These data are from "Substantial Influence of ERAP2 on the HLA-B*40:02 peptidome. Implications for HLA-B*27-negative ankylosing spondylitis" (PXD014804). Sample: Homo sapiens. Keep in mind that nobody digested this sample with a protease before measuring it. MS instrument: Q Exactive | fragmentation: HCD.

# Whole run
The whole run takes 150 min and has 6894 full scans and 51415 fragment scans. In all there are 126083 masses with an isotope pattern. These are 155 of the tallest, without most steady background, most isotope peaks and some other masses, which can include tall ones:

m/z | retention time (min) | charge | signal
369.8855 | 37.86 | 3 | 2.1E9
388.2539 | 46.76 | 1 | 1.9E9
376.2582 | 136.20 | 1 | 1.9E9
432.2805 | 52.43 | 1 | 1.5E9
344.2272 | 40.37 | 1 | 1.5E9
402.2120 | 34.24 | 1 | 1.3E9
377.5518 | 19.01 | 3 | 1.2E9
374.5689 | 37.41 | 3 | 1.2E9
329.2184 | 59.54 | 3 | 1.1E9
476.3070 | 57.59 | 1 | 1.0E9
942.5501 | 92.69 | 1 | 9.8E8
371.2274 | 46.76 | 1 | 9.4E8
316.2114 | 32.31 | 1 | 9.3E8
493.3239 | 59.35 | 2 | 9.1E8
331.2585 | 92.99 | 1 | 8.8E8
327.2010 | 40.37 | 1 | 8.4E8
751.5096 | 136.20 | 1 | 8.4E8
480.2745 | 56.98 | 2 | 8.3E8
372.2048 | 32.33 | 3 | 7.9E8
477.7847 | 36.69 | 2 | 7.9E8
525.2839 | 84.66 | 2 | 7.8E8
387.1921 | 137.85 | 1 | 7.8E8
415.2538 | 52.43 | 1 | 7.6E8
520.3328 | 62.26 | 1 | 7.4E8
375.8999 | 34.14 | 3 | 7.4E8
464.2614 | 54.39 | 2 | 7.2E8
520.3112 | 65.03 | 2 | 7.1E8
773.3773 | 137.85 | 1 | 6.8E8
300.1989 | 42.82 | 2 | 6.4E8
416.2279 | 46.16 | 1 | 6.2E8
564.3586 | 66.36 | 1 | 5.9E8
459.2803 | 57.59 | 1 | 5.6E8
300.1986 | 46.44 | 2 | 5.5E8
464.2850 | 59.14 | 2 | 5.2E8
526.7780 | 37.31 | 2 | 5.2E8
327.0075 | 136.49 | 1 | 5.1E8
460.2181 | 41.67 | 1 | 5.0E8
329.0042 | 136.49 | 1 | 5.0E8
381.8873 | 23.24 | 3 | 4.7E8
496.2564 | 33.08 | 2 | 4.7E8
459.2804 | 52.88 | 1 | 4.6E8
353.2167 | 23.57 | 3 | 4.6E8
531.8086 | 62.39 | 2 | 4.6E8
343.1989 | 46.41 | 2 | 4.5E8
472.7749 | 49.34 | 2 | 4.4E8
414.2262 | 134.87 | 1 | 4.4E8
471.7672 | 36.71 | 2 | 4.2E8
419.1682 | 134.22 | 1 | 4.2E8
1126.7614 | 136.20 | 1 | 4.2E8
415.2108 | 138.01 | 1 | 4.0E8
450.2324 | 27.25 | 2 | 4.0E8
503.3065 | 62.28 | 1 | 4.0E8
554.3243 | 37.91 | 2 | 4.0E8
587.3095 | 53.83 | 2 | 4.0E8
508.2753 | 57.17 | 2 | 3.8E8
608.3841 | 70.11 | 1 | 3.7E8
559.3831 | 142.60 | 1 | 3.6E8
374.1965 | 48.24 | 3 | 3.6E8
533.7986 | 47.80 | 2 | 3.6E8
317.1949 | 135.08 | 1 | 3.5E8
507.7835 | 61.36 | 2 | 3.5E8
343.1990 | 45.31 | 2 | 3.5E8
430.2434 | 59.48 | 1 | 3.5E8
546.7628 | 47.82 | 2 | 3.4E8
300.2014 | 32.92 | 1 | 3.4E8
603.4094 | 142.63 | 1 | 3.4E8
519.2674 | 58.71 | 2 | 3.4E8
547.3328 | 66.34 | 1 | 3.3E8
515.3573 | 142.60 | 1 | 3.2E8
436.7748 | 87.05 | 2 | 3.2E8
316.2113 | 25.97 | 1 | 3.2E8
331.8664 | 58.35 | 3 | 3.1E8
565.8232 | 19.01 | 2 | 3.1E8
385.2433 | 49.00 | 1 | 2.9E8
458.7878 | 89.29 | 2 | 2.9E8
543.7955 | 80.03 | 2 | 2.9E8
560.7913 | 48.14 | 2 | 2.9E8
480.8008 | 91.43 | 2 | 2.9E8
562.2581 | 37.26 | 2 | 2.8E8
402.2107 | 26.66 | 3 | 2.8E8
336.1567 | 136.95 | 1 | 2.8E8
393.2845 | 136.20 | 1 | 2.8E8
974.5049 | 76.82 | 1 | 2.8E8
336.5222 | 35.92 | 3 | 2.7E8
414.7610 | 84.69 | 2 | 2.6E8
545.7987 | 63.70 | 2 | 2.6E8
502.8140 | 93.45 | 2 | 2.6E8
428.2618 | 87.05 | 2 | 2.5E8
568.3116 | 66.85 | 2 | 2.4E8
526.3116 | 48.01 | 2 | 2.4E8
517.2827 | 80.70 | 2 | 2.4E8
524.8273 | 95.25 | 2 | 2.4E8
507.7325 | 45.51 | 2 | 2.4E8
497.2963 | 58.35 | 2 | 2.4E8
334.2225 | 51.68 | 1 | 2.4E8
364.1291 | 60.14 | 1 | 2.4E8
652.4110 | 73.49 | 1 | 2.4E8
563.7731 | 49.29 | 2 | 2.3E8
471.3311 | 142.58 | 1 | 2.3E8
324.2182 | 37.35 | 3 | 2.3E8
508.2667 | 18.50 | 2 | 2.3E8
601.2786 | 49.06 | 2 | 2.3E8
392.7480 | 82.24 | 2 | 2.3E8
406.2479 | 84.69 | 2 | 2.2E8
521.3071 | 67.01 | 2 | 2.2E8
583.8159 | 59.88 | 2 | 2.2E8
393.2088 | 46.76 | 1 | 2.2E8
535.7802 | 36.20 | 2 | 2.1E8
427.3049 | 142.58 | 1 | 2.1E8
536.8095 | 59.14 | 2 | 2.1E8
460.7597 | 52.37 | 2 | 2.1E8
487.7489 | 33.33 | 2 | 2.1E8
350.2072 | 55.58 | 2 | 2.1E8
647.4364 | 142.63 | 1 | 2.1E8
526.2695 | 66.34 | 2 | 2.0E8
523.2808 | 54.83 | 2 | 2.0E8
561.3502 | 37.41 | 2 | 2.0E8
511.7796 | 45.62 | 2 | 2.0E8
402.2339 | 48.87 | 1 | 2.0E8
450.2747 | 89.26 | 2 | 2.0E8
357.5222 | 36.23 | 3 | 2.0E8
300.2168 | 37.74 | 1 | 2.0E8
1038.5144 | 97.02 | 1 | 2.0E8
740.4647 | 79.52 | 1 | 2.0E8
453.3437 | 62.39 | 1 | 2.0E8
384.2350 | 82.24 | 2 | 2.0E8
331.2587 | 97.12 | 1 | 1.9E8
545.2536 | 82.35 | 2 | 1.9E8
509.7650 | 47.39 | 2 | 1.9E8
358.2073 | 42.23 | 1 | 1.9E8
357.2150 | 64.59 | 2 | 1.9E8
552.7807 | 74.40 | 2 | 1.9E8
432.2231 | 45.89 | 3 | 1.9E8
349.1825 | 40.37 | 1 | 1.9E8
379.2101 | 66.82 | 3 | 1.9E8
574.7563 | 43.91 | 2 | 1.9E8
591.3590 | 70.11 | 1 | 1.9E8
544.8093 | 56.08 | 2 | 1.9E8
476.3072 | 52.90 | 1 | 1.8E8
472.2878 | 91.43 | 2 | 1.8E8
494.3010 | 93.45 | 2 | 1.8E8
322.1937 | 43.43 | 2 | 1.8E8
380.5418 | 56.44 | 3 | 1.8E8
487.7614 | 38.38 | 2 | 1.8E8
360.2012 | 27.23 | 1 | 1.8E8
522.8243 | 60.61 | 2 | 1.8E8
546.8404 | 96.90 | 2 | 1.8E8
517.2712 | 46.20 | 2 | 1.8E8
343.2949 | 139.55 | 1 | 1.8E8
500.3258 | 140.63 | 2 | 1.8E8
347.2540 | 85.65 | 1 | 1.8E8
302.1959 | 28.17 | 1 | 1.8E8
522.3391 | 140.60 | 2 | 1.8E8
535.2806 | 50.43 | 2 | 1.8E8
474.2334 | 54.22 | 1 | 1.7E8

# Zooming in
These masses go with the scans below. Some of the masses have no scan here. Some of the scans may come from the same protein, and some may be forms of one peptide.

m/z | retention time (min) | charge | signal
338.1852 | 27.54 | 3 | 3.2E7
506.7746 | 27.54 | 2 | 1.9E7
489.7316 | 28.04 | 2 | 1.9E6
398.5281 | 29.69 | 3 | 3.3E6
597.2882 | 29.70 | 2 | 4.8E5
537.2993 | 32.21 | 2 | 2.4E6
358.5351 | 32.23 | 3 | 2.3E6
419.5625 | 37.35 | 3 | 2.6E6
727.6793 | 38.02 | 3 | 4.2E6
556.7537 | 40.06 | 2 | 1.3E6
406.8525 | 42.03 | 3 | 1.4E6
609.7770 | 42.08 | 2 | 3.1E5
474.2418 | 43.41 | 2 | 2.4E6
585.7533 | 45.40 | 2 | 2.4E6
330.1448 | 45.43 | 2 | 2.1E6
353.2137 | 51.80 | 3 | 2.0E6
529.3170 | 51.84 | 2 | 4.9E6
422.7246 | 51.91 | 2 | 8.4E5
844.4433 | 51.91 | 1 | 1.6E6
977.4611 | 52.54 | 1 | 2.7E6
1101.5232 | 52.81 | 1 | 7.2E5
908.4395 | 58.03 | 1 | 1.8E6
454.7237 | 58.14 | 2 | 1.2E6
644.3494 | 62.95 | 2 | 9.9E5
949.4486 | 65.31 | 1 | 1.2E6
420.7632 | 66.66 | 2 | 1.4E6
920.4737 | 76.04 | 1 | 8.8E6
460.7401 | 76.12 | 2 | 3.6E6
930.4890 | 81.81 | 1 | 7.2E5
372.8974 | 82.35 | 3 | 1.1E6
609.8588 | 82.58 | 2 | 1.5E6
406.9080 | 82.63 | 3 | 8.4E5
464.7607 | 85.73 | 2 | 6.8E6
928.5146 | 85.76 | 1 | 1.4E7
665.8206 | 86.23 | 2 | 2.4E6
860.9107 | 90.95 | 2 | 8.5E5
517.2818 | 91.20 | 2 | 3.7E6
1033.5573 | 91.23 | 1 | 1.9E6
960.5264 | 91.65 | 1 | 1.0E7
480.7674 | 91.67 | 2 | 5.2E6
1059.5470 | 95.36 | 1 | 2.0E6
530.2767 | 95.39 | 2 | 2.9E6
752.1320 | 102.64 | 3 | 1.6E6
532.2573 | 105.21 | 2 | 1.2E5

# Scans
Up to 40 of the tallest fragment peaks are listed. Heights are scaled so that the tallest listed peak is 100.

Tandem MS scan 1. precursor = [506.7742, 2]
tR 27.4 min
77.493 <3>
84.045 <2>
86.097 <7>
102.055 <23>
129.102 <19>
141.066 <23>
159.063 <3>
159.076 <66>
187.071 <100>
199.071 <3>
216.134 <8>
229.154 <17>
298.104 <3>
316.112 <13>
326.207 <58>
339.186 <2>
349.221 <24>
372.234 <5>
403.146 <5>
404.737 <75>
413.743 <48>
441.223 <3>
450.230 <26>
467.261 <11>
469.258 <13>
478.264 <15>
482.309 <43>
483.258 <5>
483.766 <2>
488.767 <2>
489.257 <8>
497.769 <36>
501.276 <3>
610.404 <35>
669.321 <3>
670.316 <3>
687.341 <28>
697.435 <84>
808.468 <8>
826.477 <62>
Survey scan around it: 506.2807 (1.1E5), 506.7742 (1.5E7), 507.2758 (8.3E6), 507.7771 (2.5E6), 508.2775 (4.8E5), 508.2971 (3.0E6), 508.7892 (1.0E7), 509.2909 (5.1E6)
Interpretation: GEESKRPPL, 99%
Protein: Cyclin-dependent kinase 2-interacting protein (CINP, Q9BW66)
Ion assignments: {"Imm-E-H2O": 84.045, "Imm-L/I": 86.097, "Imm-E": 102.055, "a2": 159.076, "b2": 187.071, "internal-SK": 216.134, "y2": 229.154, "b3-H2O": 298.104, "b3": 316.112, "y3": 326.207, "y6(2+)": 349.221, "internal-SKR": 372.234, "b4": 403.146, "y7-H2O(2+)": 404.737, "y7(2+)": 413.743, "b8(2+)": 441.223, "y8-H2O(2+)": 469.258, "y8(2+)": 478.264, "y4": 482.309, "precursor-H2O(2+)": 497.769, "internal-ESKR": 501.276, "y5": 610.404, "b6-NH3": 670.316, "b6": 687.341, "y6": 697.435, "y7-H2O": 808.468, "y7": 826.477}

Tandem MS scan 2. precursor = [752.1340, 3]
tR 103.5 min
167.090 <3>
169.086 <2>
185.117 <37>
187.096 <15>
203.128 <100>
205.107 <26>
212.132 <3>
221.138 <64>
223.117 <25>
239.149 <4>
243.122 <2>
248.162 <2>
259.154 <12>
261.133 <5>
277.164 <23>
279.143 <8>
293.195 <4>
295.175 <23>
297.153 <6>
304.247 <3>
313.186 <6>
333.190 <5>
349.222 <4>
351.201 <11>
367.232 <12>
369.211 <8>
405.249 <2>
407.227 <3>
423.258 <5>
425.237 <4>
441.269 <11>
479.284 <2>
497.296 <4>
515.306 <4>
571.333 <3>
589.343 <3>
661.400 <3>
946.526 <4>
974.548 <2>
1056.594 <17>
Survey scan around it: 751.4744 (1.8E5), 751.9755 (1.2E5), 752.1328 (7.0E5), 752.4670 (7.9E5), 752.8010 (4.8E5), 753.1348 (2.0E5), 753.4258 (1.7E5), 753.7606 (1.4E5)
Interpretation: no confident match

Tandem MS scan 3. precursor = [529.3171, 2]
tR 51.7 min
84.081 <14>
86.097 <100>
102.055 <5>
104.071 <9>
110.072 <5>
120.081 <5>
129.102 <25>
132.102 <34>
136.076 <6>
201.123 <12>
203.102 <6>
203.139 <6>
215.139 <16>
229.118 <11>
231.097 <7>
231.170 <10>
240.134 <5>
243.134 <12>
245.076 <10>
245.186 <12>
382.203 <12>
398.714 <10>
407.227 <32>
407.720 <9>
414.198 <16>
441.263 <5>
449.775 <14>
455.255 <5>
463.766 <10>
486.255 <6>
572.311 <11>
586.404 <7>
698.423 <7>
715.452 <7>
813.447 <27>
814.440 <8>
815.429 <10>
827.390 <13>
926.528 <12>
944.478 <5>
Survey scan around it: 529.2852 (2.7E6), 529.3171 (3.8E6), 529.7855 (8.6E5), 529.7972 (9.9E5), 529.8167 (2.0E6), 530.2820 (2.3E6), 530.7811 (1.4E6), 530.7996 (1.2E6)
Interpretation: KEKVNVDII, 90%
Protein: Putative PIP5K1A and PSMD4-like protein (PIPSL, A2A3N6) (or a close relative)
Ion assignments: {"Imm-K-NH3": 84.081, "Imm-L/I": 86.097, "Imm-E": 102.055, "y1": 132.102, "internal-DI-CO": 201.123, "internal-DI": 229.118, "b2-H2O": 240.134, "y2": 245.186, "b7-NH3(2+)": 398.714, "b7(2+)": 407.227, "b8-NH3(2+)": 455.255, "b8(2+)": 463.766, "b6": 698.423, "b7": 813.447, "b8": 926.528}

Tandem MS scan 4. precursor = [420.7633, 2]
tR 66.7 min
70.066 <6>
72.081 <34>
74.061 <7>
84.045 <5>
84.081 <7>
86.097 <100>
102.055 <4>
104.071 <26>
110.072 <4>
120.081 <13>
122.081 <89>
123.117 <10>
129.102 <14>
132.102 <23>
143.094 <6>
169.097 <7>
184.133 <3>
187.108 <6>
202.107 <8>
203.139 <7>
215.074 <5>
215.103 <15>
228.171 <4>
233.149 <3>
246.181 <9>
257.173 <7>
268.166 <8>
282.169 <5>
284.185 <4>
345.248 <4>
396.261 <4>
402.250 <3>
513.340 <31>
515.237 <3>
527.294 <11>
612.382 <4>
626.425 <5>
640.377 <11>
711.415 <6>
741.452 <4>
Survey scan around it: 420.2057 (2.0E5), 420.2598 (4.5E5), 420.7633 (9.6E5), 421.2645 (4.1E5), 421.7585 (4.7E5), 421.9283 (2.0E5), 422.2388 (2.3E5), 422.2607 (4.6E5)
Interpretation: VDIPAVKV, 99%
Protein: DNA-directed RNA polymerase III subunit RPC4 (POLR3D, P05423)
Ion assignments: {"Imm-P": 70.066, "Imm-V": 72.081, "Imm-K-NH3": 84.081, "Imm-L/I": 86.097, "internal-PA": 169.097, "a2": 187.108, "b2": 215.103, "y2-H2O": 228.171, "y2": 246.181, "y5(2+)": 257.173, "internal-PAV": 268.166, "y3": 345.248, "internal-PAVK": 396.261, "y5": 513.340, "y6": 626.425, "y7": 741.452}

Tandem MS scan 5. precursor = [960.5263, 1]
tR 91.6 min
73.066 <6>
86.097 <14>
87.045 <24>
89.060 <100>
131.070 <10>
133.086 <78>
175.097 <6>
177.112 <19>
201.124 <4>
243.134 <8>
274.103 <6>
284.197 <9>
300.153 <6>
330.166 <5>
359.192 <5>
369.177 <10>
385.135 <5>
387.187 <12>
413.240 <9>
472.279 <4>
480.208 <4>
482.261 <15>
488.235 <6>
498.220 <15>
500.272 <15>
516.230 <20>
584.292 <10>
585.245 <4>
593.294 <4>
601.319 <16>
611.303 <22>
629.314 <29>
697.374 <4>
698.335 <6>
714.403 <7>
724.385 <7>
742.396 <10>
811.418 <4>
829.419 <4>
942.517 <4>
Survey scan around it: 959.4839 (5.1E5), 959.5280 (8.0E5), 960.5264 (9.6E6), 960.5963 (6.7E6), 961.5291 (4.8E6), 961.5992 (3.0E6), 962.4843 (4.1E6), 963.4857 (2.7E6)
Interpretation: IESEGLLSL, 85% / IESGELLSL, 15%
The order of two neighbouring residues is in doubt.
Protein: Small ribosomal subunit protein mS27 (MRPS27, Q92552)
Ion assignments (top candidate): {"Imm-L/I": 86.097, "y2-H2O": 201.124, "b2": 243.134, "internal-SEG": 274.103, "internal-GLL": 284.197, "internal-EGL": 300.153, "b3": 330.166, "internal-SEGL": 387.187, "internal-EGLL": 413.240, "a5": 488.235, "b5-H2O": 498.220, "b5": 516.230, "a6": 601.319, "b6-H2O": 611.303, "b6": 629.314, "a7": 714.403, "b7-H2O": 724.385, "b7": 742.396, "b8-H2O": 811.418, "precursor-H2O": 942.517}

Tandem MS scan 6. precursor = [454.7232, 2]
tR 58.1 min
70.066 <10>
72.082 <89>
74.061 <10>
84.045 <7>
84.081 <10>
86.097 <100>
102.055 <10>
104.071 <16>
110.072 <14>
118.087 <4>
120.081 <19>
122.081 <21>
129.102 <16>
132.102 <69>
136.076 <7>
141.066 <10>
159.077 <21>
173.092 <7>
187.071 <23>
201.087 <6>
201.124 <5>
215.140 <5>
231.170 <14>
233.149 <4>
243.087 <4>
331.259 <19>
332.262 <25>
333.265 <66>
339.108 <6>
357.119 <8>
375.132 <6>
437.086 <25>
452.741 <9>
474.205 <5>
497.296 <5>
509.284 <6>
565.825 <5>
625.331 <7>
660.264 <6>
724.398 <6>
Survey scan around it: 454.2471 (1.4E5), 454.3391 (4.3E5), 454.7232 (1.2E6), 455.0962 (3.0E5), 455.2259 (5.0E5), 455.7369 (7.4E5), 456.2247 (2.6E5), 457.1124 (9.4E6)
Interpretation: GESAM(ox)SVVL, 75%
Protein: Sec1 family domain-containing protein 2 (SCFD2, Q8WU76), if the peptide is right
Ion assignments: {"Imm-V": 72.082, "Imm-E-H2O": 84.045, "Imm-L/I": 86.097, "Imm-E": 102.055, "y1": 132.102, "a2": 159.077, "b2": 187.071, "y2": 231.170, "b7-H2O": 660.264}

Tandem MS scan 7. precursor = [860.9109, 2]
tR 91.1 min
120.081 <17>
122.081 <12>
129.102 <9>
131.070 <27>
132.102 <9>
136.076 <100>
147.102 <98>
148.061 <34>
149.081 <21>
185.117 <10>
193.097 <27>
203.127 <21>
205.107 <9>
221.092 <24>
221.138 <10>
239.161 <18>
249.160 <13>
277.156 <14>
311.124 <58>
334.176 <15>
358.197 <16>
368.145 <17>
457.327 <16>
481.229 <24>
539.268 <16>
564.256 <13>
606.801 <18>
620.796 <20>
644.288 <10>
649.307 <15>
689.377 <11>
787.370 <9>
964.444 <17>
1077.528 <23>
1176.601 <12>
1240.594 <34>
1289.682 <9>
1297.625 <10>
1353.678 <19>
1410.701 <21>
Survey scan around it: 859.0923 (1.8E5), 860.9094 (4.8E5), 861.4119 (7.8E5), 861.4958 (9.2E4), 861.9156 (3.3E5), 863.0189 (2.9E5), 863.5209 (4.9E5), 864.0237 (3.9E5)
Interpretation: IPSKM(ox)DFELYLGYE, 90%
Protein: Serotransferrin (TF, Q29443, Bos taurus), a common contaminant
Ion assignments: {"Imm-F": 120.081, "Imm-Y": 136.076, "y1": 148.061, "internal-GY-CO": 193.097, "internal-GY": 221.092, "internal-LY-CO": 249.160, "internal-LY": 277.156, "y2": 311.124, "internal-YLG": 334.176, "y3": 368.145, "y4": 481.229, "b9(2+)": 539.268, "b10(2+)": 620.796, "y5": 644.288, "b8": 964.444, "b9": 1077.528, "b10-CH4SO": 1176.601, "b10": 1240.594, "b11-CH4SO": 1289.682, "b11": 1353.678, "b12": 1410.701}

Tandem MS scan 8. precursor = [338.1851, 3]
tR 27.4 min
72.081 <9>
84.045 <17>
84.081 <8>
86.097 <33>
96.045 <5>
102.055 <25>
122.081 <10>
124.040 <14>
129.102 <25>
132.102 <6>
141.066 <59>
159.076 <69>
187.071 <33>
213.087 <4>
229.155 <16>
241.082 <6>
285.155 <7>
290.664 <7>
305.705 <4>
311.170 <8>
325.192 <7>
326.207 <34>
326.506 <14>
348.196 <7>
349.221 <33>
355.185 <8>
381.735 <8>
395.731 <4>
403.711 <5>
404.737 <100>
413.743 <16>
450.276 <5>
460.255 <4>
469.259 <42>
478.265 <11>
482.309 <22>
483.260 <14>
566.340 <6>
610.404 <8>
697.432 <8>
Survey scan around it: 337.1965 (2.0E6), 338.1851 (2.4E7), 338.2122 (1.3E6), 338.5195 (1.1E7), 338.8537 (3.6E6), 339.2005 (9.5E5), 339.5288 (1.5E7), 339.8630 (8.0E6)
The same neutral mass as scan 1, in a different charge state and at about the same time. Recurring here: that scan's y2, y3, y4, y5, y6, y6(2+), y7(2+) and y8(2+).
Interpretation: GEESKRPPL, 99%
Protein: Cyclin-dependent kinase 2-interacting protein (CINP, Q9BW66)
Ion assignments: {"Imm-E-H2O": 84.045, "Imm-K-NH3": 84.081, "Imm-L/I": 86.097, "Imm-E": 102.055, "y1": 132.102, "a2": 159.076, "b2": 187.071, "y2": 229.155, "y5(2+)": 305.705, "y3": 326.207, "y6(2+)": 349.221, "y7-H2O(2+)": 404.737, "y7(2+)": 413.743, "y8-H2O(2+)": 469.259, "y8(2+)": 478.265, "y4": 482.309, "y5": 610.404, "y6": 697.432}

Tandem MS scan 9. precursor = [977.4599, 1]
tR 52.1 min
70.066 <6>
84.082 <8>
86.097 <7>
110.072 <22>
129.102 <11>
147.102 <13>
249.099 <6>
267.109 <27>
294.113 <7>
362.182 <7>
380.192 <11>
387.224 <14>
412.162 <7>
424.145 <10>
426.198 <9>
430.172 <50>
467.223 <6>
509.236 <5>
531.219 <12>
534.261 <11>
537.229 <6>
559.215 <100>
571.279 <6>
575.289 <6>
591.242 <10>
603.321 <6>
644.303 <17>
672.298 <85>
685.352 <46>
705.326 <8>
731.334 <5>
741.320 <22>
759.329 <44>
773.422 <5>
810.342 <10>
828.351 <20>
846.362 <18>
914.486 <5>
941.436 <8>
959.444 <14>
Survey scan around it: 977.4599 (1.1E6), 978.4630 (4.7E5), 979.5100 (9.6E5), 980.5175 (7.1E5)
Interpretation: YEHELSSL, 99%
Protein: Centrosomal protein of 164 kDa (CEP164, Q9UPV0)
Ion assignments: {"Imm-L/I": 86.097, "Imm-H": 110.072, "internal-EH-H2O": 249.099, "internal-EH": 267.109, "internal-HEL-H2O": 362.182, "internal-HEL": 380.192, "b3": 430.172, "internal-HELS": 467.223, "internal-EHEL": 509.236, "a4": 531.219, "b4": 559.215, "a5": 644.303, "b5": 672.298, "y6": 685.352, "a6": 731.334, "b6-H2O": 741.320, "b6": 759.329, "b7-H2O": 828.351, "b7": 846.362, "precursor-H2O": 959.444}

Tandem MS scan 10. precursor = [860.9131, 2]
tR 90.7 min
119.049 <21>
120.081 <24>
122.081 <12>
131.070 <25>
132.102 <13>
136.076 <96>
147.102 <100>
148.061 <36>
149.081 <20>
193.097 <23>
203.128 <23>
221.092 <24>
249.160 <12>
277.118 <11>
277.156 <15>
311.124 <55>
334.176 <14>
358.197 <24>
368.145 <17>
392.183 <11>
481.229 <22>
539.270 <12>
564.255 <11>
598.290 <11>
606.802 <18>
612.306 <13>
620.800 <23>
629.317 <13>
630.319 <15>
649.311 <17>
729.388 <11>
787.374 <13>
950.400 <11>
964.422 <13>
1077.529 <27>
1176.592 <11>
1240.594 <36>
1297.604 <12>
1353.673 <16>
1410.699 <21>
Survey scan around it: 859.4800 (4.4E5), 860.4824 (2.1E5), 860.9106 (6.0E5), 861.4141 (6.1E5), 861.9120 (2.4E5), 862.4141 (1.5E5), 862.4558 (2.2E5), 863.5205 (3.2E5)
The same precursor as scan 7 and at about the same time. Shared peaks include that scan's b10, b10(2+), b11, b12, y1, y2, y3 and y4.
Interpretation: IPSKM(ox)DFELYLGYE, 90%
Protein: Serotransferrin (TF, Q29443, Bos taurus), a common contaminant
Ion assignments: {"Imm-F": 120.081, "Imm-Y": 136.076, "y1": 148.061, "internal-GY-CO": 193.097, "internal-GY": 221.092, "internal-LY-CO": 249.160, "internal-FE": 277.118, "internal-LY": 277.156, "y2": 311.124, "internal-YLG": 334.176, "y3": 368.145, "y4": 481.229, "b9(2+)": 539.270, "b10(2+)": 620.800, "b9": 1077.529, "b10-CH4SO": 1176.592, "b10": 1240.594, "b11": 1353.673, "b12": 1410.699}

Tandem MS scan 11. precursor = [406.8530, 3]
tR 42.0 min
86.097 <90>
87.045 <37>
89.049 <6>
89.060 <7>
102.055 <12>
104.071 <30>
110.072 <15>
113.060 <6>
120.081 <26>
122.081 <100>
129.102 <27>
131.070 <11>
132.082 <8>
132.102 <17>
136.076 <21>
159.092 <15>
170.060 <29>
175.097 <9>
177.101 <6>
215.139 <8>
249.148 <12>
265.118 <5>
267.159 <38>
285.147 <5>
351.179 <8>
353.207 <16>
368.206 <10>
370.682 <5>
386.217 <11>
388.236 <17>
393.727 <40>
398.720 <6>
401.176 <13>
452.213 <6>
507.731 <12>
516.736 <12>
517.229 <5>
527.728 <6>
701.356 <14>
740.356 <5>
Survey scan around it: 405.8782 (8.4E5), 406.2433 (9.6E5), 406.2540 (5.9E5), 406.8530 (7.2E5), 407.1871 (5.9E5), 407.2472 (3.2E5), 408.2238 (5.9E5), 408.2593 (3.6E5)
Interpretation: WEYSHRHGF, 90%
Protein: Splicing factor Cactin (CACTIN, Q8WUQ7)
Ion assignments: {"Imm-E": 102.055, "Imm-H": 110.072, "Imm-F": 120.081, "Imm-Y": 136.076, "Imm-W": 159.092, "y6(2+)": 370.682, "precursor-NH3(3+)": 401.176, "y7(2+)": 452.213, "y8-H2O(2+)": 507.731, "y8(2+)": 516.736, "y6": 740.356}

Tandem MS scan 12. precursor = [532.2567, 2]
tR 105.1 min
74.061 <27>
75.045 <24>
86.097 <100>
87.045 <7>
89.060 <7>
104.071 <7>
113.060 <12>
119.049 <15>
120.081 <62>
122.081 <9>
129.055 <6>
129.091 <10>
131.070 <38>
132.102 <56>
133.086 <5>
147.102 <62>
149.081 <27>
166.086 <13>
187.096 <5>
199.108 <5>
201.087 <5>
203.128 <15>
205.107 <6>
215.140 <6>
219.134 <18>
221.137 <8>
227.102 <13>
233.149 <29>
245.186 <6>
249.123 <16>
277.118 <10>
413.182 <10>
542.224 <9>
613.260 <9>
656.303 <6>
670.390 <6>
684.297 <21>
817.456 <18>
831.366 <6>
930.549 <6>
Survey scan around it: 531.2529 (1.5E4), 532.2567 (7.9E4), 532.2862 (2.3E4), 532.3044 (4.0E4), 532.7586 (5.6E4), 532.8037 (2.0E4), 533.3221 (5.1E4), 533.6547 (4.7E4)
Interpretation: PEWEAAFTL, 99%
Protein: E3 ubiquitin-protein ligase UBR2 (UBR2, Q8IWV8)
Ion assignments: {"Imm-T": 74.061, "Imm-L/I": 86.097, "Imm-F": 120.081, "y1": 132.102, "a2": 199.108, "internal-EA": 201.087, "y2-H2O": 215.140, "b2": 227.102, "y2": 233.149, "internal-FT": 249.123, "b3": 413.182, "b4": 542.224, "b5": 613.260, "a6": 656.303, "b6": 684.297, "b7": 831.366}

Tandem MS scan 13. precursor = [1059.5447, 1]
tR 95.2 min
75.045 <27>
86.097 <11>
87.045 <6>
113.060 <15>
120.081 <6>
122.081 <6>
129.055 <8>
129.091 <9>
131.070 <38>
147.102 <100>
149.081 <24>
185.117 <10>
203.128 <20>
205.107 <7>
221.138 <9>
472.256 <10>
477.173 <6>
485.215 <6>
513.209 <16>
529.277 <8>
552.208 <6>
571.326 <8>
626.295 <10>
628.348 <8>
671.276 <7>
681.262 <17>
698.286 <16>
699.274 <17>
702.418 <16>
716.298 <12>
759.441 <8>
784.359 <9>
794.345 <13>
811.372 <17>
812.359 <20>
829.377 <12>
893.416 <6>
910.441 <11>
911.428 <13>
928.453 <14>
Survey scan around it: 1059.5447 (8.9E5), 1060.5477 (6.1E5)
Interpretation: GENGPGGFIVL, 99%
Protein: StAR-related lipid transfer protein 3 (STARD3, Q14849)
Ion assignments: {"Imm-L/I": 86.097, "Imm-F": 120.081, "internal-PGGFI": 472.256, "b7-NH3": 552.208, "internal-PGGFIV": 571.326, "b8-H2O": 698.286, "b8-NH3": 699.274, "y7": 702.418, "b8": 716.298, "y8": 759.441, "b9-H2O": 811.372, "b9-NH3": 812.359, "b9": 829.377, "b10-H2O": 910.441, "b10-NH3": 911.428, "b10": 928.453}

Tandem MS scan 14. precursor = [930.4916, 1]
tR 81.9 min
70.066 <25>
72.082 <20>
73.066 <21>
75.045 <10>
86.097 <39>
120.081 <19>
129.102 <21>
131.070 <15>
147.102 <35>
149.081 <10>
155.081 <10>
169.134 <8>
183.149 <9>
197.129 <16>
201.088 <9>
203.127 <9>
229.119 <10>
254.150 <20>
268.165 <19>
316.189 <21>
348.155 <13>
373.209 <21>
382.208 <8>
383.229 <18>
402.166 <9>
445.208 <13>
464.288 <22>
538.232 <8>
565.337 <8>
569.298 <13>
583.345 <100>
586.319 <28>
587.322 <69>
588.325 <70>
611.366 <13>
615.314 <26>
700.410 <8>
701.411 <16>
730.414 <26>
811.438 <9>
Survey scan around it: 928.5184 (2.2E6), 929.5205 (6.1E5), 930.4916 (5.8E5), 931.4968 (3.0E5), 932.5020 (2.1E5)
Interpretation: AEFPLGPVT, 99%
Protein: Natural cytotoxicity triggering receptor 1 (NCR1, O76036)
Ion assignments: {"Imm-P": 70.066, "Imm-V": 72.082, "Imm-L/I": 86.097, "Imm-F": 120.081, "internal-GP": 155.081, "internal-PV-CO": 169.134, "internal-PV": 197.129, "b2": 201.088, "internal-GPV": 254.150, "internal-PLG": 268.165, "y3": 316.189, "b3": 348.155, "y4": 373.209, "b4": 445.208, "internal-PLGPV": 464.288, "y6-H2O": 565.337, "y6": 583.345, "a6": 587.322, "b6": 615.314, "y7": 730.414, "b8": 811.438}

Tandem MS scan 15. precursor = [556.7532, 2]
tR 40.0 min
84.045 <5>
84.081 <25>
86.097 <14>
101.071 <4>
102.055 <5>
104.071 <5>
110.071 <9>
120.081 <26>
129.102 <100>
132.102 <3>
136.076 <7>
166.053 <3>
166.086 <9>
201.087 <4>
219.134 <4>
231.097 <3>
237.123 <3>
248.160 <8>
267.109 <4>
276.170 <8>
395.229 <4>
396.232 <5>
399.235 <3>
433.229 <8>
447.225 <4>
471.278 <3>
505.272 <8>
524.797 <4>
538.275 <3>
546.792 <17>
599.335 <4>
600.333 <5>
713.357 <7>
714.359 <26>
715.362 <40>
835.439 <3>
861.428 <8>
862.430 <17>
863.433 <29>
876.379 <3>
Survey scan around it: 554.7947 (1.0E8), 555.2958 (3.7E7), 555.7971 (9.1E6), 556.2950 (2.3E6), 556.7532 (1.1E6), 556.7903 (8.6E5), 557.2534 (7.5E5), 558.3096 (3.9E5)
Interpretation: KEGTM(ox)SPEAF, 25%
Protein: Tyrosine-protein kinase Blk (BLK, P51451), if the peptide is right
Ion assignments: {"Imm-E-H2O": 84.045, "Imm-K-NH3": 84.081, "Imm-E": 102.055, "Imm-F": 120.081, "y1": 166.086, "y2": 237.123, "b8": 876.379}

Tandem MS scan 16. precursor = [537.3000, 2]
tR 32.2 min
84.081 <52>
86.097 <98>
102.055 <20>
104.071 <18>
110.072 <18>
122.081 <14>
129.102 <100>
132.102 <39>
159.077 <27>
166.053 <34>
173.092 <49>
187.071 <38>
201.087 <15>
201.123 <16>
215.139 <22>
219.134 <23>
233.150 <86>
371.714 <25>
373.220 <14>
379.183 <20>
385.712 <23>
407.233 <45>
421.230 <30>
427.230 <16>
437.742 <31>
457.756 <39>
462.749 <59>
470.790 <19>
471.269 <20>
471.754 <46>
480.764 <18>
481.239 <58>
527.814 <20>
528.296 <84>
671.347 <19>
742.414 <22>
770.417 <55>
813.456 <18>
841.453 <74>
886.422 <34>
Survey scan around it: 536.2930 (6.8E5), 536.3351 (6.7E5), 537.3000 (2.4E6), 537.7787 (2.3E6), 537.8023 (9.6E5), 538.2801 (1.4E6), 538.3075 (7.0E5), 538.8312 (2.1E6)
Interpretation: GERKEAVATL, 99%
Protein: Centrosomal protein of 164 kDa (CEP164, Q9UPV0)
Ion assignments: {"Imm-K-NH3": 84.081, "Imm-L/I": 86.097, "Imm-E": 102.055, "y1": 132.102, "a2": 159.077, "internal-AT": 173.092, "b2": 187.071, "internal-EA": 201.087, "y2-H2O": 215.139, "y2": 233.150, "b7(2+)": 385.712, "b8(2+)": 421.230, "b9-H2O(2+)": 462.749, "b4": 471.269, "b9(2+)": 471.754, "precursor-H2O(2+)": 528.296, "b6": 671.347, "b7": 770.417, "a8": 813.456, "b8": 841.453}

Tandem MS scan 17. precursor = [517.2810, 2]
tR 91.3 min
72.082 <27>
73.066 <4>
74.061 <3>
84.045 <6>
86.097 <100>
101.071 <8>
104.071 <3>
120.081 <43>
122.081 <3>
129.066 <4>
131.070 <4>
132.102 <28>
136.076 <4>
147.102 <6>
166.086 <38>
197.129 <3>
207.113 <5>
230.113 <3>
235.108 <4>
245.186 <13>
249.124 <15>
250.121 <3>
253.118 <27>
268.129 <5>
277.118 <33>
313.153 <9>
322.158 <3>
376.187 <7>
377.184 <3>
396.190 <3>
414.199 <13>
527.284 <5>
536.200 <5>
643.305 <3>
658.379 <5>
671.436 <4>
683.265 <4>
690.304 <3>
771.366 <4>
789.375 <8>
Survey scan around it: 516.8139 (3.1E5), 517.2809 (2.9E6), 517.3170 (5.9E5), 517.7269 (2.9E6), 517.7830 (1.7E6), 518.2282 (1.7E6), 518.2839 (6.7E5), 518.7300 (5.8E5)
Interpretation: FEVPSTQLL, 99%
Protein: Small ribosomal subunit protein mS27 (MRPS27, Q92552)
Ion assignments: {"Imm-V": 72.082, "Imm-T": 74.061, "Imm-E-H2O": 84.045, "Imm-L/I": 86.097, "Imm-Q": 101.071, "Imm-F": 120.081, "y1": 132.102, "internal-VP": 197.129, "internal-TQ": 230.113, "y2": 245.186, "a2": 249.124, "b2": 277.118, "b3": 376.187, "internal-PSTQ": 414.199, "internal-PSTQL": 527.284, "b6-H2O": 643.305, "y6": 658.379, "b7-H2O": 771.366, "b7": 789.375}

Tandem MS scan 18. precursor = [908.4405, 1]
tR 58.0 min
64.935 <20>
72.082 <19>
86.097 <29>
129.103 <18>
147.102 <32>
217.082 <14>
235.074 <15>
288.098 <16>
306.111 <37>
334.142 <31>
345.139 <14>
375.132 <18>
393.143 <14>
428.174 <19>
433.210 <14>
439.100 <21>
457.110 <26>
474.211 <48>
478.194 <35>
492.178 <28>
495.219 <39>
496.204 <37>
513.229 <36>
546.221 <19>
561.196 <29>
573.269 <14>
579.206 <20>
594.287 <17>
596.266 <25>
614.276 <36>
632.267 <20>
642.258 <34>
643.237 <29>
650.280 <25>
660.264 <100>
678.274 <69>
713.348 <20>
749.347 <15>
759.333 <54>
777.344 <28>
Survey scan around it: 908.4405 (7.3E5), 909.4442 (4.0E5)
Interpretation: GESAM(ox)SVVL, 99%
Protein: Sec1 family domain-containing protein 2 (SCFD2, Q8WU76)
Ion assignments: {"Imm-V": 72.082, "Imm-L/I": 86.097, "internal-SAM(ox)-H2O": 288.098, "internal-SAM(ox)": 306.111, "internal-M(ox)SV": 334.142, "b4": 345.139, "internal-SAM(ox)S": 393.143, "b5-CH4SO": 428.174, "internal-M(ox)SVV": 433.210, "b5": 492.178, "b6-H2O": 561.196, "b6": 579.206, "b7-CH4SO": 614.276, "a7": 650.280, "b7-H2O": 660.264, "b7": 678.274, "b8-CH4SO": 713.348, "a8": 749.347, "b8-H2O": 759.333, "b8": 777.344}

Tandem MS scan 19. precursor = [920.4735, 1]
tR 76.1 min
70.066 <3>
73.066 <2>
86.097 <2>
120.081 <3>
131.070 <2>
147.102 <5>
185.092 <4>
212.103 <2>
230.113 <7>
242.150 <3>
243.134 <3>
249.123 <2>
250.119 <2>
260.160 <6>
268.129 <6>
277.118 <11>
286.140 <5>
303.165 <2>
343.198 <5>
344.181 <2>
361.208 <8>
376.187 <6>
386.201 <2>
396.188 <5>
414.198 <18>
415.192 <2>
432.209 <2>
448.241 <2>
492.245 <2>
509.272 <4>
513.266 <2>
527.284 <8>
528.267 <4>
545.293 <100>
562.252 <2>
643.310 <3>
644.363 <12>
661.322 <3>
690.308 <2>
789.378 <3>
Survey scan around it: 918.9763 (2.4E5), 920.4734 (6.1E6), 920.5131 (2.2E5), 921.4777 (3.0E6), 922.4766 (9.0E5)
Relative to scan 17, the neutral mass is about 113.08 Da lighter. Shared peaks include scan 17's b2, b3 and b7. Shifted by that mass: scan 17's y6 to 545.293 (y5 here).
Interpretation: FEVPSTQL, 99%
Protein: Small ribosomal subunit protein mS27 (MRPS27, Q92552)
Ion assignments: {"Imm-P": 70.066, "Imm-L/I": 86.097, "Imm-F": 120.081, "internal-PS": 185.092, "internal-TQ-H2O": 212.103, "internal-TQ": 230.113, "y2-H2O": 242.150, "a2": 249.123, "y2": 260.160, "internal-PST-H2O": 268.129, "b2": 277.118, "internal-PST": 286.140, "y3-H2O": 343.198, "y3": 361.208, "b3": 376.187, "internal-PSTQ": 414.198, "y4": 448.241, "y5-H2O": 527.284, "y5-NH3": 528.267, "y5": 545.293, "b6-H2O": 643.310, "y6": 644.363, "b6": 661.322, "b7": 789.378}

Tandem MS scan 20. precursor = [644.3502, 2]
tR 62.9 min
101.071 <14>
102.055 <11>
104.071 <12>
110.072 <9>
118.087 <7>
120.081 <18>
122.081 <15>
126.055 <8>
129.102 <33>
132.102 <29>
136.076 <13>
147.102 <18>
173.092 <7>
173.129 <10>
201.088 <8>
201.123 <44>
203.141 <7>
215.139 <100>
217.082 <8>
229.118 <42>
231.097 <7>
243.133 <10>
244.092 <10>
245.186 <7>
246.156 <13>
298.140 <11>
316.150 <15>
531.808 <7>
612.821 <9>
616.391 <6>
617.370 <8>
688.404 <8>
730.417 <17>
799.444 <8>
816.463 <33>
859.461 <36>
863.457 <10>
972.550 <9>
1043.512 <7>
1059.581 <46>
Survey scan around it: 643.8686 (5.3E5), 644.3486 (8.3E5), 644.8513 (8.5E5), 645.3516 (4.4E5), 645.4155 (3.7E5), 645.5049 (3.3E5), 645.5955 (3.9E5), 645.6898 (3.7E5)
Interpretation: VESIENSRQLL, 99%
Protein: Sideroflexin-4 (SFXN4, Q6P4A7)
Ion assignments: {"Imm-Q": 101.071, "Imm-E": 102.055, "y1": 132.102, "a2": 201.123, "b2": 229.118, "y2": 245.186, "b3-H2O": 298.140, "b3": 316.150, "y6": 730.417, "y7": 859.461, "y8": 972.550, "b9": 1043.512, "y9": 1059.581}

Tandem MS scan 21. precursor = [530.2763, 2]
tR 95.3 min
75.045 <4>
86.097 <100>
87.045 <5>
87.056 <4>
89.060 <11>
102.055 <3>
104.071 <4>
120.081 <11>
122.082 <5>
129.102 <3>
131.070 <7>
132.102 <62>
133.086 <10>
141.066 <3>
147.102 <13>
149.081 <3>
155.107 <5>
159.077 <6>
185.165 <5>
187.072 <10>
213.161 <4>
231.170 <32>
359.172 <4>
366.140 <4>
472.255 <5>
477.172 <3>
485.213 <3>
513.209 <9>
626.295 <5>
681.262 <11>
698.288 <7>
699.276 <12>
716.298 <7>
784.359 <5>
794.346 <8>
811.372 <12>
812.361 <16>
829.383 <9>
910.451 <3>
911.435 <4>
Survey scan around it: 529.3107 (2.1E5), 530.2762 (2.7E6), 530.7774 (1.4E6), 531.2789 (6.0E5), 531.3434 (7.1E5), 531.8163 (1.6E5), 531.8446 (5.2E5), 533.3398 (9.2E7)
Interpretation: GENGPGGFIVL, 90%
Protein: StAR-related lipid transfer protein 3 (STARD3, Q14849)
Ion assignments: {"Imm-L/I": 86.097, "Imm-N": 87.056, "Imm-E": 102.055, "Imm-F": 120.081, "y1": 132.102, "a2": 159.077, "b2": 187.072, "y2-H2O": 213.161, "y2": 231.170, "internal-PGGF": 359.172, "internal-PGGFI": 472.255, "b8-H2O": 698.288, "b8-NH3": 699.276, "b8": 716.298, "b9-H2O": 811.372, "b9-NH3": 812.361, "b9": 829.383, "b10-H2O": 910.451, "b10-NH3": 911.435}

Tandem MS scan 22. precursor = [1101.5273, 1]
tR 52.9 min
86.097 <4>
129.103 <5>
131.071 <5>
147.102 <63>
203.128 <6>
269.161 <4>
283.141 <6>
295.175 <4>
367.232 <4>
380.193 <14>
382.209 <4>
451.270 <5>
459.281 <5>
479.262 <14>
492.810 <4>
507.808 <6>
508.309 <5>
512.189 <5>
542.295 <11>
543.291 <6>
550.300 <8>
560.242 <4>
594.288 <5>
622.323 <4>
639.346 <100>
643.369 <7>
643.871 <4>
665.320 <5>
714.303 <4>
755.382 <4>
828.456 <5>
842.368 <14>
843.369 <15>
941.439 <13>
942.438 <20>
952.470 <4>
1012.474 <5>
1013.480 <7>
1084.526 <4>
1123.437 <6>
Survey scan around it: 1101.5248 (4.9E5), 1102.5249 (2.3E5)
Interpretation: FEADPPGQVAA, 99%
Protein: 5-hydroxymethyl-dUMP N-hydrolase (DNPH1, O43598)
Ion assignments: {"internal-PGQ": 283.141, "internal-PPGQ": 380.193, "internal-PGQV": 382.209, "internal-PPGQV": 479.262, "y6": 542.295, "internal-PPGQVA": 550.300, "b5": 560.242, "y7-NH3": 622.323, "y7": 639.346, "b7": 714.303, "b8": 842.368, "b8+i": 843.369, "b9": 941.439, "b10": 1012.474}

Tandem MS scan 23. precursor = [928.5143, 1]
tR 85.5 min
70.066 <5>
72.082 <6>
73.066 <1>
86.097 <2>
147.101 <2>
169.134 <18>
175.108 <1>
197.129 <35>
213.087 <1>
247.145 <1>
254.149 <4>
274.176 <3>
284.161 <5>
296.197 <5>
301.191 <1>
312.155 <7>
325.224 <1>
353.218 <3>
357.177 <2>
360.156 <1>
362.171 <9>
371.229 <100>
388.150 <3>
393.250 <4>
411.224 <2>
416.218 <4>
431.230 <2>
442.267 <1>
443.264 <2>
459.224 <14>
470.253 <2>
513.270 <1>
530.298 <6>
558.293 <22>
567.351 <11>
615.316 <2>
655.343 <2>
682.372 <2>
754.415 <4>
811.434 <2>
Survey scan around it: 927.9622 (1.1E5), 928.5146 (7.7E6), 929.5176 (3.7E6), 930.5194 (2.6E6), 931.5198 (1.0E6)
Interpretation: VFDPVPVGV, 99%
Protein: ATP-dependent RNA helicase A (DHX9, Q08211)
Ion assignments: {"Imm-P": 70.066, "Imm-V": 72.082, "internal-PV-CO": 169.134, "y2": 175.108, "internal-PV": 197.129, "internal-DP": 213.087, "b2": 247.145, "internal-PVG": 254.149, "y3": 274.176, "internal-VPV": 296.197, "internal-DPV": 312.155, "y4-H2O": 353.218, "internal-FDP": 360.156, "b3": 362.171, "y4": 371.229, "internal-PVPV": 393.250, "a4": 431.230, "b4": 459.224, "a5": 530.298, "b5": 558.293, "y6": 567.351, "b6": 655.343, "y7": 682.372, "b7": 754.415, "b8": 811.434}

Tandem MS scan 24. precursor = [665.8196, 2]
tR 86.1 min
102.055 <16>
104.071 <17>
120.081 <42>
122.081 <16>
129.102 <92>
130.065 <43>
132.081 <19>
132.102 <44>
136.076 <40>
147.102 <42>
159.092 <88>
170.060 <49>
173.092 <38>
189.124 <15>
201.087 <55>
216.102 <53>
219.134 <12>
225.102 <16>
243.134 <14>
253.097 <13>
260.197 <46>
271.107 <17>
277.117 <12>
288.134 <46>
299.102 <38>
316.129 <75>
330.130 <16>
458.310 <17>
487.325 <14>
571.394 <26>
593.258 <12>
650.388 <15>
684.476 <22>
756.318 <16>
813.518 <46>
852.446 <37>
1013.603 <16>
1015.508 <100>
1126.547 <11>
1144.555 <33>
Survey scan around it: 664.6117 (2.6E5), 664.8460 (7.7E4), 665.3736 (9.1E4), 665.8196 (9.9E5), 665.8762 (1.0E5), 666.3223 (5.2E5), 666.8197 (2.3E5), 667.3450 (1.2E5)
Interpretation: WEYSDYNIKL, 99%
Protein: UDP-glucuronosyltransferase 2B17 (UGT2B17, O75795)
Ion assignments: {"Imm-E": 102.055, "y1": 132.102, "Imm-Y": 136.076, "Imm-W": 159.092, "y2": 260.197, "a2": 288.134, "b2": 316.129, "y4": 487.325, "y5": 650.388, "y7": 852.446, "y8": 1015.508, "y9-H2O": 1126.547, "y9": 1144.555}

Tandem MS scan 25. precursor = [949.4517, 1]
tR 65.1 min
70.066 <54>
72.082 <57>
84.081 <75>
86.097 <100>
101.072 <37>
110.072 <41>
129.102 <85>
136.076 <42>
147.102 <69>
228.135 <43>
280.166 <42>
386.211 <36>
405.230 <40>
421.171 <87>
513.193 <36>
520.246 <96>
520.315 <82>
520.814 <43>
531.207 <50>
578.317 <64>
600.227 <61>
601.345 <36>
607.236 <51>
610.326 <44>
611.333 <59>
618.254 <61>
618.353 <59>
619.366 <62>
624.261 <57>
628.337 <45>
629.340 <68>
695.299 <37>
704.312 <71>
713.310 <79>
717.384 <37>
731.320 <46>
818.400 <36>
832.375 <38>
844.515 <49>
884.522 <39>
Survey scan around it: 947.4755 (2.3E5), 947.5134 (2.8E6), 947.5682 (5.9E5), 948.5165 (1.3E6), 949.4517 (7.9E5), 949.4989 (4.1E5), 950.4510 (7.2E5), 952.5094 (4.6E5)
Interpretation: GEDSAASLSL, 60%
Protein: Centrosomal protein of 164 kDa (CEP164, Q9UPV0), if the peptide is right
Ion assignments: {"Imm-L/I": 86.097, "b6-H2O": 513.193, "b6": 531.207, "b7-H2O": 600.227, "b8-H2O": 713.310, "b8": 731.320}

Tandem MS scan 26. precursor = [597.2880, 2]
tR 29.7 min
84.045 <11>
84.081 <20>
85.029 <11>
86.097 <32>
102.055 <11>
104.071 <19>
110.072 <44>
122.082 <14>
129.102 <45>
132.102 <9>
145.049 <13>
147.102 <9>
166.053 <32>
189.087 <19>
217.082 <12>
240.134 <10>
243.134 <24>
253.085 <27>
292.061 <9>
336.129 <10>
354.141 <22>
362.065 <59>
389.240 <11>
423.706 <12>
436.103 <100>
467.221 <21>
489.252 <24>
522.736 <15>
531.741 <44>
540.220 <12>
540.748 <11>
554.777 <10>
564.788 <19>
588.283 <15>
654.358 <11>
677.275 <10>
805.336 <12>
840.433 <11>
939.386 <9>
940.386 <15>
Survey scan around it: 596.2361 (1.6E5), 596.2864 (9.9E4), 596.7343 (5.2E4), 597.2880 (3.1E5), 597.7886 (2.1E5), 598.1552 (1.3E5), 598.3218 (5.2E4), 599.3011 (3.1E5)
Interpretation: SEHWHQKEL, 99%
Protein: Nuclear factor interleukin-3-regulated protein (NFIL3, Q16649)
Ion assignments: {"Imm-E-H2O": 84.045, "Imm-K-NH3": 84.081, "Imm-L/I": 86.097, "Imm-E": 102.055, "Imm-H": 110.072, "y1": 132.102, "a2": 189.087, "b2": 217.082, "y2-H2O": 243.134, "b3-H2O": 336.129, "b3": 354.141, "y3": 389.240, "b7(2+)": 467.221, "y7(2+)": 489.252, "b8-H2O(2+)": 522.736, "b8(2+)": 531.741, "b4": 540.220, "precursor-H2O(2+)": 588.283, "y5": 654.358, "b5": 677.275, "b6": 805.336, "y6": 840.433}

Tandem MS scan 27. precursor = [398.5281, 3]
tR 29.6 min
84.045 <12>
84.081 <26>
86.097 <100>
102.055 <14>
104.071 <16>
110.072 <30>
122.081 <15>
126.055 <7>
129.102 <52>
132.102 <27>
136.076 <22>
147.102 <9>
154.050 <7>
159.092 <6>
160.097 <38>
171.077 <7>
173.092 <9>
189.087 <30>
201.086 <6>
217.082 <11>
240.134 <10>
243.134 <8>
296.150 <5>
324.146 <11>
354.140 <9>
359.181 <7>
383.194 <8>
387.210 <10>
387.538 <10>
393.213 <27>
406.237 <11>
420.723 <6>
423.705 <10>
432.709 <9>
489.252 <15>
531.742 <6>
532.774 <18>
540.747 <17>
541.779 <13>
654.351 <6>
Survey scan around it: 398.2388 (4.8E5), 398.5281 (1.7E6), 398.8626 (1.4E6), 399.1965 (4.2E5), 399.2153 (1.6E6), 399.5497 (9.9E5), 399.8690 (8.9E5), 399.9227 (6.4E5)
The same neutral mass as scan 26, at another charge and at about the same time. The peaks in common include that scan's b2, b3, b8(2+), y1 and y7(2+).
Interpretation: SEHWHQKEL, 99%
Protein: Nuclear factor interleukin-3-regulated protein (NFIL3, Q16649)
Ion assignments: {"Imm-E-H2O": 84.045, "Imm-K-NH3": 84.081, "Imm-L/I": 86.097, "Imm-E": 102.055, "Imm-H": 110.072, "y1": 132.102, "Imm-W": 159.092, "a2": 189.087, "b2": 217.082, "y2-H2O": 243.134, "b3": 354.140, "y6(2+)": 420.723, "y7(2+)": 489.252, "b8(2+)": 531.742}

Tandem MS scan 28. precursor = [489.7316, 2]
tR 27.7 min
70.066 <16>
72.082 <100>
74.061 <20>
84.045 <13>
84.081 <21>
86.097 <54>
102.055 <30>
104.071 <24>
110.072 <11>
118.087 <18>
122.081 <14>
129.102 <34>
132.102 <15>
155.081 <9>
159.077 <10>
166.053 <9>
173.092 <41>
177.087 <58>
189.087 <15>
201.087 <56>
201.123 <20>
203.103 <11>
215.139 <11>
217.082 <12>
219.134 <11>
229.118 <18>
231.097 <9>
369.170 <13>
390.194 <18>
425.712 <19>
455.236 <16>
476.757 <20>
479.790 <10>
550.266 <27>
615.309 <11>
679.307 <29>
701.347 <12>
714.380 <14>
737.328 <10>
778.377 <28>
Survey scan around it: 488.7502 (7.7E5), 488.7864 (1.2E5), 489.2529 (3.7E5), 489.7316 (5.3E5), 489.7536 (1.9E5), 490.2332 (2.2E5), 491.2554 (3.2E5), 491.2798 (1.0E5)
Interpretation: AEVEVERM(ox), 99%
Protein: Coiled-coil alpha-helical rod protein 1 (CCHCR1, Q8TD31)
Ion assignments: {"Imm-V": 72.082, "Imm-E-H2O": 84.045, "Imm-E": 102.055, "y1": 166.053, "a2": 173.092, "b2": 201.087, "y4": 550.266, "y5-CH4SO": 615.309, "y5": 679.307, "y6-CH4SO": 714.380, "y6": 778.377}

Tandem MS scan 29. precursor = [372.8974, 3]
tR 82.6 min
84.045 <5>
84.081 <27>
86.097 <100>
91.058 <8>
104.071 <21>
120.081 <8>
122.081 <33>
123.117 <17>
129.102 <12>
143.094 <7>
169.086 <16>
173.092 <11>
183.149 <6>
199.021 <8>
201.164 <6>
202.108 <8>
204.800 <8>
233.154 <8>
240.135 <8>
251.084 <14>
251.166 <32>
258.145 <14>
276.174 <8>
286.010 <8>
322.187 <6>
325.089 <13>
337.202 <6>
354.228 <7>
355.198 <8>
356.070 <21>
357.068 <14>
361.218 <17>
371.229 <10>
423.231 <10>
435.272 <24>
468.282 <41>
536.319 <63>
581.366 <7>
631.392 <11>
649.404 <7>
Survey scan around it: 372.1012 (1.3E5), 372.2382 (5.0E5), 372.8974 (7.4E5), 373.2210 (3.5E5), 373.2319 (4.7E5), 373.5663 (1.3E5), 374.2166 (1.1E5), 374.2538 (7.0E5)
Interpretation: KEPLLTFRL, 99%
Protein: Rac GTPase-activating protein 1 (RACGAP1, Q9H0H5)
Ion assignments: {"Imm-E-H2O": 84.045, "Imm-K-NH3": 84.081, "Imm-L/I": 86.097, "Imm-F": 120.081, "b2-H2O": 240.135, "b2": 258.145, "b3": 355.198, "y3": 435.272, "b4": 468.282, "y4": 536.319, "b5": 581.366, "y5-H2O": 631.392, "y5": 649.404}

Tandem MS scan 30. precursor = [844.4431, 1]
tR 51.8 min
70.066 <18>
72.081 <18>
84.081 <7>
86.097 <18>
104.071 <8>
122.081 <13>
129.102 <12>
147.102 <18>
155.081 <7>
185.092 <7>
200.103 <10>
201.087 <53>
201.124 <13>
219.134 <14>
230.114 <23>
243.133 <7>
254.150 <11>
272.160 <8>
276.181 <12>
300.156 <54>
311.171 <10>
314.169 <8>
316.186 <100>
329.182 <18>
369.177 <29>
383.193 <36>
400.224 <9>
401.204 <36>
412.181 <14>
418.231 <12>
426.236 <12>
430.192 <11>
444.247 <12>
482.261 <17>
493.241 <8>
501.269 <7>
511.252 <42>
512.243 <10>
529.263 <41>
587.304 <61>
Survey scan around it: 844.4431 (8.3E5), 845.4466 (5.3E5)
Interpretation: AEVTQPSL, 99%
Protein: 5-hydroxymethyl-dUMP N-hydrolase (DNPH1, O43598)
Ion assignments: {"Imm-P": 70.066, "Imm-V": 72.081, "Imm-L/I": 86.097, "internal-PS": 185.092, "b2": 201.087, "y2-H2O": 201.124, "y2": 219.134, "internal-TQ": 230.114, "a3": 272.160, "b3": 300.156, "internal-VTQ-H2O": 311.171, "y3": 316.186, "internal-VTQ": 329.182, "b4-H2O": 383.193, "b4": 401.204, "y4-H2O": 426.236, "y4": 444.247, "a5": 501.269, "b5-H2O": 511.252, "b5": 529.263}

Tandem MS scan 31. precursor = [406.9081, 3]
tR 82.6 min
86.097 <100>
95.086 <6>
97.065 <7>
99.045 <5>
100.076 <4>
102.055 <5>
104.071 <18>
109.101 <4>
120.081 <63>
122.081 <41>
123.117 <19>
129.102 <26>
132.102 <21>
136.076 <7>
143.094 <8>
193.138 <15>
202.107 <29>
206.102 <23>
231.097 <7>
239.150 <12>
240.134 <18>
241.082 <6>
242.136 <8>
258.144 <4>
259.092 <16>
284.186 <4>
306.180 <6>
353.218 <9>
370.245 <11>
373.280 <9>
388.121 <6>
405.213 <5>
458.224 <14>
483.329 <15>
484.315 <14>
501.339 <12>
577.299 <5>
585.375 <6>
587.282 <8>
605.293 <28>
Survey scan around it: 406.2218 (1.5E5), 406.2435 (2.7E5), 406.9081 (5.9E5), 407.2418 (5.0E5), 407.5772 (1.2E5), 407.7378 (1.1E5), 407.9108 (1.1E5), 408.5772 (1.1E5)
Interpretation: KEAEFLQKLL, 99%
Protein: Putative PIP5K1A and PSMD4-like protein (PIPSL, A2A3N6) (or a close relative)
Ion assignments: {"Imm-L/I": 86.097, "Imm-E": 102.055, "Imm-F": 120.081, "y1": 132.102, "b2-H2O": 240.134, "b2": 258.144, "internal-LQK": 370.245, "y3": 373.280, "b4": 458.224, "y4-H2O": 483.329, "y4-NH3": 484.315, "y4": 501.339, "a5": 577.299, "b5-H2O": 587.282, "b5": 605.293}

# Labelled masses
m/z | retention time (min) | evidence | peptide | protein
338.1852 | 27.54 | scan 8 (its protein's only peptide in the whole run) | GEESKRPPL | CINP (rests on one peptide)
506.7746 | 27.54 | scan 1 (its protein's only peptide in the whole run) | GEESKRPPL | CINP (rests on one peptide)
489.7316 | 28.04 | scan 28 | AEVEVERM(ox) | CCHCR1
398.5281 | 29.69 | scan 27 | SEHWHQKEL | NFIL3
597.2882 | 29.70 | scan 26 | SEHWHQKEL | NFIL3
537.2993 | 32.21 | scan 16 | GERKEAVATL | CEP164
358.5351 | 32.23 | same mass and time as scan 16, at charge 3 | GERKEAVATL | CEP164
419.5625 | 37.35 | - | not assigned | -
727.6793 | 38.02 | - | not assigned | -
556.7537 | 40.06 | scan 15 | KEGTM(ox)SPEAF (only a guess) | BLK, if the peptide is right
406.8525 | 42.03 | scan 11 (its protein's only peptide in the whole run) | WEYSHRHGF | CACTIN (rests on one peptide)
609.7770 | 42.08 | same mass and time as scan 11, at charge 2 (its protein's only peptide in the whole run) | WEYSHRHGF | CACTIN (rests on one peptide)
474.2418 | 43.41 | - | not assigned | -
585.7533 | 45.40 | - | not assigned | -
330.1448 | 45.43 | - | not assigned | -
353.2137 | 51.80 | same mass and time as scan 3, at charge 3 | KEKVNVDII | PIPSL (or a close relative)
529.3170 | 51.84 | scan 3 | KEKVNVDII | PIPSL (or a close relative)
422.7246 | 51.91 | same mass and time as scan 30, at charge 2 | AEVTQPSL | DNPH1
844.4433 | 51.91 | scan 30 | AEVTQPSL | DNPH1
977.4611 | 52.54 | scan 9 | YEHELSSL | CEP164
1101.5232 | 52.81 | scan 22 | FEADPPGQVAA | DNPH1
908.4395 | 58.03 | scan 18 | GESAM(ox)SVVL | SCFD2
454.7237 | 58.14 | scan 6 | GESAM(ox)SVVL (uncertain) | SCFD2, if the peptide is right
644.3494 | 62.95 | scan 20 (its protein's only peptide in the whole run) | VESIENSRQLL | SFXN4 (rests on one peptide)
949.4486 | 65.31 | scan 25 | GEDSAASLSL (uncertain) | CEP164, if the peptide is right
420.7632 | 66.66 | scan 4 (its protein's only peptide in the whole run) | VDIPAVKV | POLR3D (rests on one peptide)
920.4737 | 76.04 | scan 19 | FEVPSTQL | MRPS27
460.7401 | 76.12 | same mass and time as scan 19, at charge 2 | FEVPSTQL | MRPS27
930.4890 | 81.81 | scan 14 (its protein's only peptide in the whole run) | AEFPLGPVT | NCR1 (rests on one peptide)
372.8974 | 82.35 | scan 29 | KEPLLTFRL | RACGAP1
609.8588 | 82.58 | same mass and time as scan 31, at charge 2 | KEAEFLQKLL | PIPSL (or a close relative)
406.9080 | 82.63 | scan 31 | KEAEFLQKLL | PIPSL (or a close relative)
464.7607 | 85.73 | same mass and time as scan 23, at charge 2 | VFDPVPVGV | DHX9
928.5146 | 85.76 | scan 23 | VFDPVPVGV | DHX9
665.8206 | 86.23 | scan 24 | WEYSDYNIKL | UGT2B17
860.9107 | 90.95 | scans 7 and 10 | IPSKM(ox)DFELYLGYE | TF of Bos taurus, a contaminant
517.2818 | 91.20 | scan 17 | FEVPSTQLL | MRPS27
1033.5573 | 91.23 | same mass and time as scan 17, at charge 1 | FEVPSTQLL | MRPS27
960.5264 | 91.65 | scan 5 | IESEGLLSL | MRPS27
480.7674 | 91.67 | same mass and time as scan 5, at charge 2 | IESEGLLSL | MRPS27
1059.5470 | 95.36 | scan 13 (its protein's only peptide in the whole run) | GENGPGGFIVL | STARD3 (rests on one peptide)
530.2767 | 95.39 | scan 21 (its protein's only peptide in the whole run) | GENGPGGFIVL | STARD3 (rests on one peptide)
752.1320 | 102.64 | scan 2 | not assigned | -
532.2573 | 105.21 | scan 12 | PEWEAAFTL | UBR2

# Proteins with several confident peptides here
- Scans 3 and 31: 2 peptides of Putative PIP5K1A and PSMD4-like protein (PIPSL, A2A3N6). These scans cover residues 146-155 and 618-626 of its 862 residues. Each could also come from a close relative.
- Scans 5, 17 and 19: 3 peptides of Small ribosomal subunit protein mS27 (MRPS27, Q92552). These scans cover residues 173-181 and 347-355 of its 414 residues.
- Scans 9 and 16: 2 peptides of Centrosomal protein of 164 kDa (CEP164, Q9UPV0). These scans cover residues 757-766 and 828-835 of its 1460 residues. Scan 25 may belong here too.
- Scans 22 and 30: 2 peptides of 5-hydroxymethyl-dUMP N-hydrolase (DNPH1, O43598). These scans cover residues 92-99 and 158-168 of its 174 residues.